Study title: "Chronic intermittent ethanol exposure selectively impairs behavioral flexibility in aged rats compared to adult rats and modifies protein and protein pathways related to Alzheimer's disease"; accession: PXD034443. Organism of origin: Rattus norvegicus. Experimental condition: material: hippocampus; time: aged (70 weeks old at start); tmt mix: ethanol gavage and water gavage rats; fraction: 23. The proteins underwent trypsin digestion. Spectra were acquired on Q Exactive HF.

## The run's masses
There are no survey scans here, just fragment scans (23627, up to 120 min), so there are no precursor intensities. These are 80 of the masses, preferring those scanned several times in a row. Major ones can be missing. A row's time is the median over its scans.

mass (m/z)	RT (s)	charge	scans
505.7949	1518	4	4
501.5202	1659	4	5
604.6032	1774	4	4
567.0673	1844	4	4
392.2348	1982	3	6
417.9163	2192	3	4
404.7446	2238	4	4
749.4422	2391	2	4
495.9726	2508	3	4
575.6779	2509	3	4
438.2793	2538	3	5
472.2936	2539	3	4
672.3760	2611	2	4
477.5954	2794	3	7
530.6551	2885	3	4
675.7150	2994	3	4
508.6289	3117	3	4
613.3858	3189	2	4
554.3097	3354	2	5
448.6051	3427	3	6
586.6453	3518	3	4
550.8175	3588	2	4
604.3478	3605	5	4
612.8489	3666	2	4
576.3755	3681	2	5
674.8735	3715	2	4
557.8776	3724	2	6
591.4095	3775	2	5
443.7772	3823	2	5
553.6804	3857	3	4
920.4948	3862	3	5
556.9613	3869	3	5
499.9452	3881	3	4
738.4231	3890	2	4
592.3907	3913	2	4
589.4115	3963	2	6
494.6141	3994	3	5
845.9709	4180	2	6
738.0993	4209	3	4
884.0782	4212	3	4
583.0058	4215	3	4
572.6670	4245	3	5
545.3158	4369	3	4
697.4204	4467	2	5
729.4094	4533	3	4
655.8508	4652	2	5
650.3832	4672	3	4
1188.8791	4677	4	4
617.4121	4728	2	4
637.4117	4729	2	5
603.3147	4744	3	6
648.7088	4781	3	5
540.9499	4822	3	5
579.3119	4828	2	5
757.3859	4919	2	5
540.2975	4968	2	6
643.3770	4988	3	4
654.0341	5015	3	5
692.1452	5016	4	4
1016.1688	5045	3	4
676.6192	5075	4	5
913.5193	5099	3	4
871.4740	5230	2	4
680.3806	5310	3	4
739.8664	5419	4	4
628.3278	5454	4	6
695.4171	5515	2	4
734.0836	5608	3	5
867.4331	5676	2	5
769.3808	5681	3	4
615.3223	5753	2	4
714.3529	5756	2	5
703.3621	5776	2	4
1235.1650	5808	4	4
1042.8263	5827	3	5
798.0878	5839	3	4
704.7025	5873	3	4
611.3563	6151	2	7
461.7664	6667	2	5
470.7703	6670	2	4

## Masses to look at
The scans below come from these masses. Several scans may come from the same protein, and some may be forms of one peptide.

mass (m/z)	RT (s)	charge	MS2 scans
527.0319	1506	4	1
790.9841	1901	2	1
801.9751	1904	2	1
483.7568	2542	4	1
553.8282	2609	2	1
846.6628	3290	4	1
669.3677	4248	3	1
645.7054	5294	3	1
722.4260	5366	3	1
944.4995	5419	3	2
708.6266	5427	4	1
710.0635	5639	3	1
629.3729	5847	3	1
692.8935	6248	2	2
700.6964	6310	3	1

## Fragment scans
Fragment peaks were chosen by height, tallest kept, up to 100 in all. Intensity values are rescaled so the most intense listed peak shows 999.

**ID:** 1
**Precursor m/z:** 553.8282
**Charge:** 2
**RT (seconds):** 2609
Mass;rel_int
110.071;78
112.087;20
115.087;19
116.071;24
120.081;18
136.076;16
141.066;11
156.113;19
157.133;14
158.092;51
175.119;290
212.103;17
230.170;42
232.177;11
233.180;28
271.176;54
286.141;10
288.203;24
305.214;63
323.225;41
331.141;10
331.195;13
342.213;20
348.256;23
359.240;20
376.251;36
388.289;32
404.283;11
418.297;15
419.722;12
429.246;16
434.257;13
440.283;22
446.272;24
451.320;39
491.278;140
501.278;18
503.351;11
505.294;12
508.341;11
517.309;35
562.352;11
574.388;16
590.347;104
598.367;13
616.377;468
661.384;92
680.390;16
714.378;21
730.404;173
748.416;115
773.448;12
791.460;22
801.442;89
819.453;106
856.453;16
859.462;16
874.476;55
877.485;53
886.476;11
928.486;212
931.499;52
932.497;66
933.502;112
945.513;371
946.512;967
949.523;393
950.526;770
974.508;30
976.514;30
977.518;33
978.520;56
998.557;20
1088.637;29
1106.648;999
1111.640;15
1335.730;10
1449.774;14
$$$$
Peaks accounted for:
112.087,imm(R-NH3)
158.092,y1-NH3
175.119,y1
271.176,y2-NH3
286.141,int(DVA)
288.203,y2
305.214,cleaved tag
342.213,y3-NH3
348.256,a1
359.240,y3
376.251,b1
429.246,y4-NH3
446.272,y4
491.278,b2
517.309,y5
562.352,a3
590.347,b3
598.367,y6-H2O
616.377,y6
661.384,b4
714.378,y7-NH3
730.404,b5-H2O
748.416,b5
791.460,a6
801.442,b6-H2O
819.453,b6
1106.648,precursor
Ranked matches:
1) [+304.2071]-ADVASALR, 99%
Protein: Autophagy-related protein 9A (Atg9a, Q5FWU3)

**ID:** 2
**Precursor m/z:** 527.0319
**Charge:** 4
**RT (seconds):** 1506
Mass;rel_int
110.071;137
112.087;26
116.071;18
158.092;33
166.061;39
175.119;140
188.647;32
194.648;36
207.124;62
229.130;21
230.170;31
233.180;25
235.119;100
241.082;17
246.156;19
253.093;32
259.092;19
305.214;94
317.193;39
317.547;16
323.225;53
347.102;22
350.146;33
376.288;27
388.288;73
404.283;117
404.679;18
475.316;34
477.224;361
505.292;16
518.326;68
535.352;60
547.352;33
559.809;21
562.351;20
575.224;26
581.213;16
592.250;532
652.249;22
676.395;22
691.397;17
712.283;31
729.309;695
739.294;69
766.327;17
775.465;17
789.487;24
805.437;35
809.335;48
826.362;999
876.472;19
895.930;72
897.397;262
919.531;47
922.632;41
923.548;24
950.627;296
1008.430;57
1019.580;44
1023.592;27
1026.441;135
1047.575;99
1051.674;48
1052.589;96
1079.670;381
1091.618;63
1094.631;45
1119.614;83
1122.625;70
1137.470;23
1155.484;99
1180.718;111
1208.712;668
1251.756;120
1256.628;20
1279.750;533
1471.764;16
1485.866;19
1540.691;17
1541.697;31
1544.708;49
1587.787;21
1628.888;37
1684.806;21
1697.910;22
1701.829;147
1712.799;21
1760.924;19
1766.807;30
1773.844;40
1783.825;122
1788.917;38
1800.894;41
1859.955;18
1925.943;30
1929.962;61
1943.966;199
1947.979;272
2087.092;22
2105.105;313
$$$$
Peaks accounted for:
110.071,imm(H)
112.087,imm(R-NH3)
158.092,y1-NH3
175.119,y1
207.124,int(PH-CO)
229.130,y2-NH3
235.119,int(PH)
241.082,int(EE-H2O)
246.156,y2
253.093,int(HD)
259.092,int(EE)
305.214,cleaved tag
317.193,y3
347.102,int(DC[+57.0215]A)
350.146,int(PHD)
376.288,a1
404.283,b1
404.679,y7-H2O^2
477.224,y4
505.292,b8^3
518.326,b2
547.352,int(NK[+304.2071])
562.351,int(K[+304.2071]E)
575.224,y5-NH3
581.213,int(PHDC[+57.0215]A)
592.250,y5
652.249,int(PHDC[+57.0215]AA)
676.395,int(NK[+304.2071]E)
691.397,int(K[+304.2071]EE)
712.283,y6-NH3
729.309,y6
805.437,int(NK[+304.2071]EE)
809.335,y7-NH3
826.362,y7
897.397,y8
922.632,a3
950.627,b3
1008.430,y9-H2O
1026.441,y9
1051.674,a4
1079.670,b4
1137.470,y10-H2O
1155.484,y10
1180.718,a5
1208.712,b5
1251.756,a6
1279.750,b6
1587.787,y11
1628.888,b9
1684.806,y12-NH3
1701.829,y12
1760.924,a10
1788.917,b10
1859.955,b11
2105.105,precursor
Ranked matches:
1) [+304.2071]-VNK[+304.2071]EEAPHDC[+57.0215]AAR, 99%
Protein: Decapping mRNA 2 (Dcp2, A0A096MK19)

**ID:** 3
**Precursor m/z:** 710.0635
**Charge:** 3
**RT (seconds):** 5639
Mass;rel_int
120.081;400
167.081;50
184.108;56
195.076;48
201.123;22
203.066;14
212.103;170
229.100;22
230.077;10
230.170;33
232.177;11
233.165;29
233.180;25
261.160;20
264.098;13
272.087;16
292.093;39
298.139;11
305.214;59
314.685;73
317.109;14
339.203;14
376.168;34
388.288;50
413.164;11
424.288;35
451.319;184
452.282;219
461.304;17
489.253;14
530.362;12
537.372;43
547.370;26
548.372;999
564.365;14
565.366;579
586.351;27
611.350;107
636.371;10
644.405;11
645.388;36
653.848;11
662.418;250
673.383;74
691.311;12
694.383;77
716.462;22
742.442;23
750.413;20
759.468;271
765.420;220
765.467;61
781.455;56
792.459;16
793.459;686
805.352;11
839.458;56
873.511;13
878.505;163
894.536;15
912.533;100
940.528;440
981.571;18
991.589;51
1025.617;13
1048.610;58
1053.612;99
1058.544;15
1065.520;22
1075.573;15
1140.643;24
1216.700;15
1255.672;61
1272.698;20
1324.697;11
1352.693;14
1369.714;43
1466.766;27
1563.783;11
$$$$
Peaks accounted for:
120.081,imm(F)
184.108,int(NP-CO)
201.123,int(LS)
203.066,int(SD)
212.103,int(NP)
229.100,int(PM)
230.077,int(DN)
233.165,int(FL-CO)
261.160,int(FL)
305.214,cleaved tag
317.109,int(SDN)
376.168,int(PMF)
424.288,a1
451.319,y1
452.282,b1
489.253,int(LPMF)
530.362,y2-H2O
537.372,a2
548.372,y2
565.366,b2
644.405,b3-H2O
645.388,y3-NH3
662.418,b3
691.311,int(PMFLSD)
742.442,y4-NH3
759.468,y4
765.467,a4
793.459,b4
873.511,y5
912.533,a5
940.528,b5
1025.617,a6
1053.612,b6
1058.544,y7-NH3
1075.573,y7
1140.643,b7
1255.672,b8
1352.693,b9-NH3
1369.714,b9
1466.766,b10
1563.783,b11-NH3
Ranked matches:
1) [+304.2071]-FLPMFLSDNPNPK[+304.2071], 99%
Protein: NPC intracellular cholesterol transporter 1 (Npc1, G3V7K5)

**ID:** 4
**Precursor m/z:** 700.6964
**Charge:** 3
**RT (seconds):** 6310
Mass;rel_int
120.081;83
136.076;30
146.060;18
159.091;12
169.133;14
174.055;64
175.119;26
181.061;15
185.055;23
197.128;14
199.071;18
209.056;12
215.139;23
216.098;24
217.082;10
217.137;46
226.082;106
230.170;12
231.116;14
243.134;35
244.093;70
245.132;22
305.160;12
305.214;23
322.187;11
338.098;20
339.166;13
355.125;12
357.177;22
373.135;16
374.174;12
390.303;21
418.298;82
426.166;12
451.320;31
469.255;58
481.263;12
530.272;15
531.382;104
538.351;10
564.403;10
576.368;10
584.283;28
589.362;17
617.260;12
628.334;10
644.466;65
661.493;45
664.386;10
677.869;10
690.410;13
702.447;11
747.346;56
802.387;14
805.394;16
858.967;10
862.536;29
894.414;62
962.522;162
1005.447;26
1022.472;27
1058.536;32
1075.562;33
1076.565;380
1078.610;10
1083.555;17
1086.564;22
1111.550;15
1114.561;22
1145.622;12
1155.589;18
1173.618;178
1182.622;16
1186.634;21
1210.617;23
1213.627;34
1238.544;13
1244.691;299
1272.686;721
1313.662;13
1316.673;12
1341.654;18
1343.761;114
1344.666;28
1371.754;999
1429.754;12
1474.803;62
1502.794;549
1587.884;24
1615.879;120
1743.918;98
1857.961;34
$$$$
Peaks accounted for:
120.081,imm(F)
136.076,imm(Y)
159.091,imm(W)
175.119,y1
305.160,y2-NH3
305.214,cleaved tag
322.187,y2
374.174,y5^2
390.303,a1
418.298,b1
469.255,y3
531.382,b2
584.283,y4
644.466,b3
747.346,y5
862.536,b4
894.414,y6
1005.447,y7-NH3
1022.472,y7
1078.610,b6
1238.544,y9
Ranked matches:
1) [+304.2071]-IILW[+31.9898]SEQFYDFFR, 40%
Protein: Calcium binding protein 39 (Cab39, A0A0G2JZH0), if the peptide is right

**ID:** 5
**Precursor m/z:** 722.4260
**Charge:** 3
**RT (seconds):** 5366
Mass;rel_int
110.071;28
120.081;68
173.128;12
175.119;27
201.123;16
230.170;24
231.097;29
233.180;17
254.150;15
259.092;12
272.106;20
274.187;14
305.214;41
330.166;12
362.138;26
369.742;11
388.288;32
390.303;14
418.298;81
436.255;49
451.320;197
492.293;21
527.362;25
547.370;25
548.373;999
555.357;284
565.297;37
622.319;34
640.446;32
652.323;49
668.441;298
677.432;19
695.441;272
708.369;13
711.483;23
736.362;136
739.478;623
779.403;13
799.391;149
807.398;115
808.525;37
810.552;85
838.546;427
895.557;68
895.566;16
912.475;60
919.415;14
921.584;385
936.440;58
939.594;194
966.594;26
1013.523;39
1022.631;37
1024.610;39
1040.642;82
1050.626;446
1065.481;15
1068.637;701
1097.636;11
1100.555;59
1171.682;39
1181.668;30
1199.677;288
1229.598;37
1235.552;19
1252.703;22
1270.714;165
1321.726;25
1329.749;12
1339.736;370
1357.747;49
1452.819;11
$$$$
Peaks accounted for:
110.071,imm(H)
120.081,imm(F)
173.128,int(VT-CO)
201.123,int(VT)
231.097,int(TE)
305.214,cleaved tag
330.166,int(VTE)
362.138,int(TEM)
390.303,a1
418.298,b1
451.320,y1
527.362,a2
548.373,y2
555.357,b2
640.446,a3
668.441,b3
677.432,y3-H2O
695.441,y3
711.483,a4
739.478,b4
808.525,y4
810.552,a5
838.546,b5
895.557,y5
921.584,b6-H2O
939.594,b6
966.594,y6
1040.642,a7
1050.626,b7-H2O
1068.637,b7
1097.636,y7
1171.682,a8
1181.668,b8-H2O
1199.677,b8
1252.703,b9-H2O
1270.714,b9
1329.749,a10
1339.736,b10-H2O
1357.747,b10
1452.819,b11-H2O
Ranked matches:
1) [+304.2071]-IHLAVTEMASLFPK[+304.2071], 99%
Protein: ARF GTPase-activating protein GIT1 (Git1, Q9Z272)

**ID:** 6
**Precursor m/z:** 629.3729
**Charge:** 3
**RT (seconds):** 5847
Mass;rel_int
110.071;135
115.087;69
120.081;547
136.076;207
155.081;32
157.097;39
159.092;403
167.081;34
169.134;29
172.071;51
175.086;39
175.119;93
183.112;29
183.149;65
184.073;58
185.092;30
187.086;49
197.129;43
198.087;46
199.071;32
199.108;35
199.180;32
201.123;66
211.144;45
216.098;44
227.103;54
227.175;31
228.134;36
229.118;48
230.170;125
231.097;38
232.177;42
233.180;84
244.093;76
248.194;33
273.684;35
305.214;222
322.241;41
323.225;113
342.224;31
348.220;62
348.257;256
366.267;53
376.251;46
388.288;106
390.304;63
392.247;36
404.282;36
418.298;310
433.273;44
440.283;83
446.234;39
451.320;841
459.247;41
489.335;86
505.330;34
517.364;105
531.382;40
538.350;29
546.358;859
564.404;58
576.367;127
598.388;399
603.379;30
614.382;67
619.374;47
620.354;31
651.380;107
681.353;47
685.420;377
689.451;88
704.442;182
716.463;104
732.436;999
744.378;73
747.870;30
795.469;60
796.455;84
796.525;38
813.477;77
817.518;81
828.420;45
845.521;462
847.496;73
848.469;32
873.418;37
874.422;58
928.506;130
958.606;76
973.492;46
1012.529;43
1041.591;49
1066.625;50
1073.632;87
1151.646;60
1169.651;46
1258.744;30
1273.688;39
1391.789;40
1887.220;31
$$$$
Peaks accounted for:
120.081,imm(F)
159.092,imm(W)
198.087,int(QS-H2O)
199.180,int(LL-CO)
201.123,int(LD-CO)
216.098,int(QS)
227.175,int(LL)
229.118,int(LD)
244.093,int(DQ)
305.214,cleaved tag
390.304,a1
418.298,b1
451.320,y1
546.358,b2
598.388,y2
685.420,y3
704.442,a3
732.436,b3
795.469,y4-H2O
796.455,y4-NH3
813.477,y4
845.521,b4
928.506,y5
958.606,b5
1041.591,y6
1073.632,b6
Ranked matches:
1) [+304.2071]-LQWLLDQSFK[+304.2071], 99%
Protein: Endoplasmic reticulum aminopeptidase 1 (Erap1, Q9JJ22)

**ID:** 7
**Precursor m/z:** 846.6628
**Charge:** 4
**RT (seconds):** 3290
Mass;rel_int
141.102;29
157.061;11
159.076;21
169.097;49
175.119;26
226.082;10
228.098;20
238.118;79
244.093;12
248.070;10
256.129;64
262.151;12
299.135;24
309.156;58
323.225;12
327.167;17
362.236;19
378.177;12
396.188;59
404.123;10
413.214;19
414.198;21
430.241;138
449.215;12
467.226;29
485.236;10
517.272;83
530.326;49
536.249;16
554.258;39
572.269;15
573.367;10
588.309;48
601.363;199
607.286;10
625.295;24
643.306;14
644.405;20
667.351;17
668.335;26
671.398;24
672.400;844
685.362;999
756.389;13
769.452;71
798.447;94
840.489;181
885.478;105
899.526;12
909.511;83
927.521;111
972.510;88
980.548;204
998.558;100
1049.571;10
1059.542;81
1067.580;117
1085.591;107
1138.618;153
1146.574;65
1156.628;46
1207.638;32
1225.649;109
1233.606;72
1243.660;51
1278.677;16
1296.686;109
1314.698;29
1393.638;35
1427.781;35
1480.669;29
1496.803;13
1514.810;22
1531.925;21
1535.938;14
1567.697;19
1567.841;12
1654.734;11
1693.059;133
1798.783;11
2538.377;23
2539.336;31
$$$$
Peaks accounted for:
141.102,int(PA-CO)
159.076,int(AS)
169.097,int(PA)
175.119,y1
238.118,int(PAS-H2O)
248.070,int(SC[+57.0215])
256.129,int(PAS)
262.151,y2
327.167,int(APAS)
362.236,b1
413.214,y4-NH3
414.198,int(PASAS)
430.241,y4
485.236,int(PASASA)
517.272,y5
530.326,b3
573.367,a4
588.309,y6
601.363,b4
644.405,a5
667.351,y7-H2O
668.335,y7-NH3
672.400,b5
685.362,y7
769.452,b6
798.447,y8
840.489,b7
885.478,y9
899.526,a8
909.511,b8-H2O
927.521,b8
972.510,y10
980.548,b9-H2O
998.558,b9
1059.542,y11
1067.580,b10-H2O
1085.591,b10
1138.618,b11-H2O
1146.574,y12
1156.628,b11
1225.649,b12-H2O
1233.606,y13
1243.660,b12
1296.686,b13-H2O
1314.698,b13
1393.638,y14
1427.781,b14
1480.669,y15
1496.803,b15-H2O
1514.810,b15
1567.697,y16
1567.841,b16-H2O
1654.734,y17
1798.783,y19
Ranked matches:
1) [+304.2071]-GPAAAPASASASALSAGSSSSC[+57.0215]SSSSSLPASPASR, 99%
Protein: Coiled-coil domain containing 177 (Ccdc177, D4A8V2)

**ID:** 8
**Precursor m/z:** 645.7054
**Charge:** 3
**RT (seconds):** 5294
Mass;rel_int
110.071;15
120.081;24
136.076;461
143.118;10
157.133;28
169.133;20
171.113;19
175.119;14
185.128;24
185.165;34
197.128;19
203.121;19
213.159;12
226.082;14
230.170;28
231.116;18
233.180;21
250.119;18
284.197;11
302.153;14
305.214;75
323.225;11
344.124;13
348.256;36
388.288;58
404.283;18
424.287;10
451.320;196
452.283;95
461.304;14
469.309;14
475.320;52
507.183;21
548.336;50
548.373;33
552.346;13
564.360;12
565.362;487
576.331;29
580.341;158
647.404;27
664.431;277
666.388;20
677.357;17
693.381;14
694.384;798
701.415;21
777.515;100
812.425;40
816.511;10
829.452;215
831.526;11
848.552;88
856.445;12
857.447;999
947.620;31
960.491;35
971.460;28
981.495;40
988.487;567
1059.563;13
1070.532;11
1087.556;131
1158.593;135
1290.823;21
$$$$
Peaks accounted for:
120.081,imm(F)
136.076,imm(Y)
143.118,int(VA-CO)
157.133,int(AL-CO)
171.113,int(VA)
185.128,int(AL)
185.165,int(LV-CO)
203.121,int(MV-CO)
213.159,int(LV)
231.116,int(MV)
284.197,int(VAL)
302.153,int(MVA)
305.214,cleaved tag
424.287,a1
451.320,y1
452.283,b1
548.336,y2-NH3
552.346,a2
565.362,y2
580.341,b2
647.404,y3-NH3
664.431,y3
666.388,a3
677.357,b3-NH3
694.384,b3
777.515,y4
829.452,a4
831.526,y5-NH3
848.552,y5
857.447,b4
947.620,y6
960.491,a5
971.460,b5-NH3
988.487,b5
1059.563,a6
1070.532,b6-NH3
1087.556,b6
1158.593,b7
Ranked matches:
1) [+304.2071]-FQNYMVALVNK[+304.2071], 99%
Protein: Autophagy-related protein 9A (Atg9a, Q5FWU3)

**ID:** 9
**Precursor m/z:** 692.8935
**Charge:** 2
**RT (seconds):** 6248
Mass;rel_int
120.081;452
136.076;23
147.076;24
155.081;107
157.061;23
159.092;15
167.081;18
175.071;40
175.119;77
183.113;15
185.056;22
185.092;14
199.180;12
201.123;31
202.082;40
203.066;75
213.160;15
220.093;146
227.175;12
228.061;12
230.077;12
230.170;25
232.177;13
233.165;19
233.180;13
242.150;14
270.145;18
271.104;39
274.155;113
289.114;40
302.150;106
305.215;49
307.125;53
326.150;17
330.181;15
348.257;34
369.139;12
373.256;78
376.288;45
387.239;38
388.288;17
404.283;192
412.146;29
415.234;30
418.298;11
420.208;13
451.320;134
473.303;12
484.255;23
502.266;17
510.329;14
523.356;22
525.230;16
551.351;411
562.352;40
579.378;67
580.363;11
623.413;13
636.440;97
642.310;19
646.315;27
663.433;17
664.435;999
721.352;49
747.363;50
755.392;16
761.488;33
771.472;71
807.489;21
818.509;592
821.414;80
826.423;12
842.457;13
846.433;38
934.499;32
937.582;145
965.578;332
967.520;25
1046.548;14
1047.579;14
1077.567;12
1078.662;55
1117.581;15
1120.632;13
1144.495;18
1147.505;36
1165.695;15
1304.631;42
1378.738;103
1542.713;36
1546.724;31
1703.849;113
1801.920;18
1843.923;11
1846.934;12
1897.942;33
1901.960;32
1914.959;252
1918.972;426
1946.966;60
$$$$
Peaks accounted for:
120.081,imm(F)
147.076,int(SS-CO)
155.081,int(PG)
157.061,int(SS-H2O)
175.071,int(SS)
183.113,int(LS-H2O)
201.123,int(LS)
202.082,y2-H2O
203.066,y2-NH3
220.093,y2
289.114,y3-H2O
302.150,int(PGF)
305.215,cleaved tag
307.125,y3
376.288,a1
404.283,b1
415.234,int(FLPG)
420.208,y4
502.266,int(PGFLS)
523.356,a2
551.351,b2
636.440,a3
664.435,b3
721.352,y7
761.488,b4
818.509,b5
937.582,a6
965.578,b6
1078.662,b7
1165.695,b8
Ranked matches:
1) [+304.2071]-VFLPGFLSSN, 99%
Protein: A-kinase anchor protein 10, mitochondrial (Akap10, A0A8I6ABZ8)

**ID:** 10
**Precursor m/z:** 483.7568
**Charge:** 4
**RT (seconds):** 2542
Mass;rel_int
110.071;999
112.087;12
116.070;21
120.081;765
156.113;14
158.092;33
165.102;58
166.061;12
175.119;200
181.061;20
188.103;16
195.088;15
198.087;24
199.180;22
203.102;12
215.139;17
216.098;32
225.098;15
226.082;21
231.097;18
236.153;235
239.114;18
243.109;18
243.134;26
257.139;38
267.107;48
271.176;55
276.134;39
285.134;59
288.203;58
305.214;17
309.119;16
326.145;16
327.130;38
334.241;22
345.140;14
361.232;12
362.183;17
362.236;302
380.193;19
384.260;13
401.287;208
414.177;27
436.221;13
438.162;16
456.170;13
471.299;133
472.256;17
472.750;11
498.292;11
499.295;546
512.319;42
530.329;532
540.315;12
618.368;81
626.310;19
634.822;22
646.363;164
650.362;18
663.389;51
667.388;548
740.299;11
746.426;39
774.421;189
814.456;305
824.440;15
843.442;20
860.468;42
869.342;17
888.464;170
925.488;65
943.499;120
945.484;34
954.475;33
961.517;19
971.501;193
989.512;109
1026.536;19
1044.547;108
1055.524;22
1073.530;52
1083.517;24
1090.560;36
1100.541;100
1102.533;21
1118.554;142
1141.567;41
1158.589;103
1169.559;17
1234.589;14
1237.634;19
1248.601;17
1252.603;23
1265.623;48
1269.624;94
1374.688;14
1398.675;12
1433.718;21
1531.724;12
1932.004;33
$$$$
Peaks accounted for:
110.071,imm(H)
112.087,imm(R-NH3)
120.081,imm(F)
158.092,y1-NH3
175.119,y1
188.103,int(NT-CO)
198.087,int(NT-H2O)
203.102,int(TE-CO)
215.139,int(EL-CO)
216.098,int(NT)
231.097,int(TE)
239.114,int(HE-CO)
243.109,int(QN)
243.134,int(EL)
257.139,int(HF-CO)
267.107,int(HE)
271.176,y2-NH3
276.134,int(FQ)
285.134,int(HF)
288.203,y2
305.214,cleaved tag
327.130,int(NTE-H2O)
334.241,a1
345.140,int(NTE)
362.183,int(HEL-H2O)
362.236,b1
380.193,int(HEL)
384.260,y3-NH3
401.287,y3
414.177,int(EFH)
436.221,b5-NH3^2
471.299,a2
472.256,y7^2
499.295,b2
512.319,y4-H2O
530.329,y4
618.368,a3
634.822,y10-H2O^2
646.363,b3
650.362,y5-NH3
667.388,y5
746.426,a4
774.421,b4
814.456,y6
860.468,a5
888.464,b5
925.488,y7-H2O
943.499,y7
961.517,a6
971.501,b6-H2O
989.512,b6
1026.536,y8-H2O
1044.547,y8
1090.560,a7
1100.541,b7-H2O
1118.554,b7
1141.567,y9-NH3
1158.589,y9
1237.634,a8
1248.601,b8-NH3
1265.623,b8
1269.624,y10-NH3
1433.718,y11
1531.724,b10
1932.004,precursor
Ranked matches:
1) [+304.2071]-GHFQNTEFHELIR, 99%
Protein: Serine hydrolase RBBP9 (Rbbp9, O88350)

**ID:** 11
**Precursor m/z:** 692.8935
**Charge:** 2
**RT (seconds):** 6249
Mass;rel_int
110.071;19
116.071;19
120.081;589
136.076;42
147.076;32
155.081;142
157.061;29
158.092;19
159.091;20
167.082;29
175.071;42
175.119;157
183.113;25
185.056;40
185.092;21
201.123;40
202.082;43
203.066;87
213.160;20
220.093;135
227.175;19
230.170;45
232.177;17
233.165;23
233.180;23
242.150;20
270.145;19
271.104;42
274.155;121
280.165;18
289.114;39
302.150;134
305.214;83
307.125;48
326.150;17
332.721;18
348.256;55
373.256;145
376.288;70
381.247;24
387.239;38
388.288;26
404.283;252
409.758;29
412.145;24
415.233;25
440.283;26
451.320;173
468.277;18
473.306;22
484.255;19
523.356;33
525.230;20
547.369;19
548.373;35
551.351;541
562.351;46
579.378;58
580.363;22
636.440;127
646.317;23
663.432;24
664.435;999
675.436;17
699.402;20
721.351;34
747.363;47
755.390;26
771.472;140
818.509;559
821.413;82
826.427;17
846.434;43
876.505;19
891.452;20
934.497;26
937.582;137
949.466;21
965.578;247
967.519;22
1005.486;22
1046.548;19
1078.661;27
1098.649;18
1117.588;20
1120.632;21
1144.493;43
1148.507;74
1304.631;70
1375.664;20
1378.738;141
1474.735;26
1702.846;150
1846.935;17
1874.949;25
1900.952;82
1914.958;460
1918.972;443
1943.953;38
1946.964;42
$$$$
Same precursor as scan 9 and at about the same time. Recurring here: that scan's b2, b3, b5, b6, b7, y2, y3 and y7.
Peaks accounted for:
120.081,imm(F)
147.076,int(SS-CO)
155.081,int(PG)
157.061,int(SS-H2O)
175.071,int(SS)
183.113,int(LS-H2O)
201.123,int(LS)
202.082,y2-H2O
203.066,y2-NH3
220.093,y2
289.114,y3-H2O
302.150,int(PGF)
305.214,cleaved tag
307.125,y3
376.288,a1
404.283,b1
415.233,int(FLPG)
523.356,a2
551.351,b2
636.440,a3
664.435,b3
721.351,y7
818.509,b5
937.582,a6
965.578,b6
1078.661,b7
Ranked matches:
1) [+304.2071]-VFLPGFLSSN, 99%
Protein: A-kinase anchor protein 10, mitochondrial (Akap10, A0A8I6ABZ8)

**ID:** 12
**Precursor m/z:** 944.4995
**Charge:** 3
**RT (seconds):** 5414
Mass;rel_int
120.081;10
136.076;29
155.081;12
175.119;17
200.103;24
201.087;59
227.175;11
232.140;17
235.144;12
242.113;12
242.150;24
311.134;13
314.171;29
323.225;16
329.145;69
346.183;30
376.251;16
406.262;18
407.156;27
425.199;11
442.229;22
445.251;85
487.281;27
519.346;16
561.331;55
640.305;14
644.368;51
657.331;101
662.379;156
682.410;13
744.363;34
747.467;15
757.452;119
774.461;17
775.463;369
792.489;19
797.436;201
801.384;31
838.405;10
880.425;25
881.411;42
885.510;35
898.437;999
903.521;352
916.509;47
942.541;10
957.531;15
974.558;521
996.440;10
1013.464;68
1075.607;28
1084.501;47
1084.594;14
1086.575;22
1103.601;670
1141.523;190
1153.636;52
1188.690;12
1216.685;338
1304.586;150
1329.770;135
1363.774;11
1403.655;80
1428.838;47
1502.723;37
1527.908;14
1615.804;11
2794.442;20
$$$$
Peaks accounted for:
136.076,imm(Y)
155.081,int(PG)
175.119,y1
200.103,int(QA)
201.087,int(AE)
227.175,int(LL)
232.140,y2
242.113,int(PGS)
242.150,int(LQ)
311.134,int(QAE-H2O)
314.171,int(AEL)
329.145,int(QAE)
346.183,y3
376.251,b1
407.156,int(YGAD)
442.229,int(LQAE)
445.251,y4
561.331,b3
640.305,y6-NH3
644.368,b4-H2O
657.331,y6
662.379,b4
744.363,y7
747.467,a5
757.452,b5-H2O
775.463,b5
801.384,y8
880.425,y9-H2O
881.411,y9-NH3
885.510,b6-H2O
898.437,y9
903.521,b6
957.531,b7-NH3
974.558,b7
996.440,y10-NH3
1013.464,y10
1075.607,a8
1084.501,y11
1086.575,b8-NH3
1103.601,b8
1141.523,y12
1188.690,a9
1216.685,b9
1304.586,y13
1329.770,b10
1403.655,y14
1428.838,b11
1502.723,y15
1527.908,b12
1615.804,y16
Ranked matches:
1) [+304.2071]-AGQTLQAELLVVYGADPGSPDVNGR, 99%
Protein: ARF GTPase-activating protein GIT1 (Git1, Q9Z272)

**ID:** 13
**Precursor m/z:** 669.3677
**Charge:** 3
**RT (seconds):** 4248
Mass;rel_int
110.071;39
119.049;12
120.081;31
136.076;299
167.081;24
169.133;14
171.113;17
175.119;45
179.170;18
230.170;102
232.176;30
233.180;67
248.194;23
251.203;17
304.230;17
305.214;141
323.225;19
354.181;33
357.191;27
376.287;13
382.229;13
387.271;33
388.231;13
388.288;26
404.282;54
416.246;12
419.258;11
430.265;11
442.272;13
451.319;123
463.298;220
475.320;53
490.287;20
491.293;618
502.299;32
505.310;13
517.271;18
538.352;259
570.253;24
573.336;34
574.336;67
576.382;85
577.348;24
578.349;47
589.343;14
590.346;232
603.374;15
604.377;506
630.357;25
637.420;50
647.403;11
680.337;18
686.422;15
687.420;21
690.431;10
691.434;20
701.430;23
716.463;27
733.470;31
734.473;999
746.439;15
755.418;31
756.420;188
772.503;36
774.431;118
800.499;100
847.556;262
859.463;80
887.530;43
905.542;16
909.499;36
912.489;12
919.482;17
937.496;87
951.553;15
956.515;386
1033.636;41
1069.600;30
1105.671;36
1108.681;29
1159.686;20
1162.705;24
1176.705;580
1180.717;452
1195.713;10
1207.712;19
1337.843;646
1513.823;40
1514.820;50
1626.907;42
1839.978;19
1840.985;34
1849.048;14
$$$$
Peaks accounted for:
136.076,imm(Y)
175.119,y1
305.214,cleaved tag
376.287,a1
387.271,y3
404.282,b1
475.320,b2
502.299,y4
570.253,int(PTQQD)
590.346,b3
630.357,y5
746.439,a5
756.420,b5-H2O
774.431,b5
859.463,y7
909.499,a6
919.482,b6-H2O
937.496,b6
956.515,y8
1069.600,y9
Ranked matches:
1) [+304.2071]-VADPSYLPTQQDVLR, 99%
Protein: Guanine nucleotide-binding protein G(q) subunit alpha (Gnaq, P82471)

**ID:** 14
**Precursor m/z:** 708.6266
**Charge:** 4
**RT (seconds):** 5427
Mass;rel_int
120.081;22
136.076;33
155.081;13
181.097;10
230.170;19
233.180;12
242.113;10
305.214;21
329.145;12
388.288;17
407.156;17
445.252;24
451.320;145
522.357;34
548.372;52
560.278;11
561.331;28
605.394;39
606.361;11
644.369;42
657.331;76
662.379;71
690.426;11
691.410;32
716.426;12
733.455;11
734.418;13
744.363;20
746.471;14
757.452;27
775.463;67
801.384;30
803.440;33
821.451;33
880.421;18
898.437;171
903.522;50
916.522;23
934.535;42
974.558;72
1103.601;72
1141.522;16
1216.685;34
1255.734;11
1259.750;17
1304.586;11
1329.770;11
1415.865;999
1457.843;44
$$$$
The same neutral mass as scan 12, in a different charge state and at about the same time. Shared peaks include scan 12's b10, y4, y6, y7, y8, y9, y12 and y13.
Peaks accounted for:
136.076,imm(Y)
242.113,int(PGS)
305.214,cleaved tag
329.145,int(QAE)
407.156,int(YGAD)
445.252,y4
560.278,y5
561.331,b3
644.369,b4-H2O
657.331,y6
662.379,b4
744.363,y7
757.452,b5-H2O
775.463,b5
801.384,y8
880.421,y9-H2O
898.437,y9
903.522,b6
974.558,b7
1103.601,b8
1141.522,y12
1216.685,b9
1304.586,y13
1329.770,b10
Ranked matches:
1) [+304.2071]-AGQTLQAELLVVYGADPGSPDVNGR, 99%
Protein: ARF GTPase-activating protein GIT1 (Git1, Q9Z272)

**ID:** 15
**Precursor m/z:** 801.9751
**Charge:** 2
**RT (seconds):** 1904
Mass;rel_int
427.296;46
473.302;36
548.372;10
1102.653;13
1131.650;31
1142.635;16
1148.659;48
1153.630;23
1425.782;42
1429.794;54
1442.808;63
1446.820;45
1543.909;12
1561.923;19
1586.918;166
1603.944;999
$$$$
Peaks accounted for:
1142.635,y7
Ranked matches:
1) [+304.2071]-RQEIVAEK[+304.2071] with a sodium ion in place of a proton (+21.982 Da) (unlocalised), 40%
Protein: Coronin (Coro1c, A6J220), if the peptide is right

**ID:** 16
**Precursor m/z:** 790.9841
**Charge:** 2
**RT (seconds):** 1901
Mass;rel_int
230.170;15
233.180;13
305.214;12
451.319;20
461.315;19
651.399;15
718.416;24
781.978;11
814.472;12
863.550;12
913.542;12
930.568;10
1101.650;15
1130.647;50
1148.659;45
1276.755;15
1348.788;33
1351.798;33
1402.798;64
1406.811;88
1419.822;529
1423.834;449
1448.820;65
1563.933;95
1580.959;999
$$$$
Peaks accounted for:
305.214,cleaved tag
451.319,y1
461.315,b1
651.399,y3
718.416,b3
781.978,precursor-H2O^2
814.472,b4-NH3
863.550,y5
913.542,b5-NH3
930.568,b5
1130.647,b7
1580.959,precursor
Ranked matches:
1) [+304.2071]-RQEIVAEK[+304.2071], 90%
Protein: Coronin (Coro1c, A6J220)

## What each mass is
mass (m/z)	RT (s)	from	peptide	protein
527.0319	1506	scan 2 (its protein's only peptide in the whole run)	[+304.2071]-VNK[+304.2071]EEAPHDC[+57.0215]AAR	Dcp2 (rests on one peptide)
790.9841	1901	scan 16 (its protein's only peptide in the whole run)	[+304.2071]-RQEIVAEK[+304.2071]	Coro1c (rests on one peptide)
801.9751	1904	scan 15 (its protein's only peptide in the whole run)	[+304.2071]-RQEIVAEK[+304.2071] with a sodium ion in place of a proton (+21.982 Da); the site is not settled (only a guess)	Coro1c, if the peptide is right (rests on one peptide)
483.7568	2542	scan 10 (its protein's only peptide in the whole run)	[+304.2071]-GHFQNTEFHELIR	Rbbp9 (rests on one peptide)
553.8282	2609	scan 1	[+304.2071]-ADVASALR	Atg9a
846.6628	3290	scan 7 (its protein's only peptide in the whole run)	[+304.2071]-GPAAAPASASASALSAGSSSSC[+57.0215]SSSSSLPASPASR	Ccdc177 (rests on one peptide)
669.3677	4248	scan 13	[+304.2071]-VADPSYLPTQQDVLR	Gnaq
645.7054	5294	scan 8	[+304.2071]-FQNYMVALVNK[+304.2071]	Atg9a
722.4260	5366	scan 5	[+304.2071]-IHLAVTEMASLFPK[+304.2071]	Git1
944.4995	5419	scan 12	[+304.2071]-AGQTLQAELLVVYGADPGSPDVNGR	Git1
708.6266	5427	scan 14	[+304.2071]-AGQTLQAELLVVYGADPGSPDVNGR	Git1
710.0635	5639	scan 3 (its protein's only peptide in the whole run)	[+304.2071]-FLPMFLSDNPNPK[+304.2071]	Npc1 (rests on one peptide)
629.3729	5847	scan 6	[+304.2071]-LQWLLDQSFK[+304.2071]	Erap1
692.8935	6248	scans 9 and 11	[+304.2071]-VFLPGFLSSN	Akap10
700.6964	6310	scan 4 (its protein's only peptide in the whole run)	[+304.2071]-IILW[+31.9898]SEQFYDFFR (only a guess)	Cab39, if the peptide is right (rests on one peptide)

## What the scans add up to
- Scans 1 and 8: 2 peptides of Autophagy-related protein 9A (Atg9a, Q5FWU3). These scans cover residues 215-225 and 646-653 of its 839 residues.
- Scans 5, 12 and 14: 2 peptides of ARF GTPase-activating protein GIT1 (Git1, Q9Z272). These scans cover residues 177-201 and 687-700 of its 770 residues.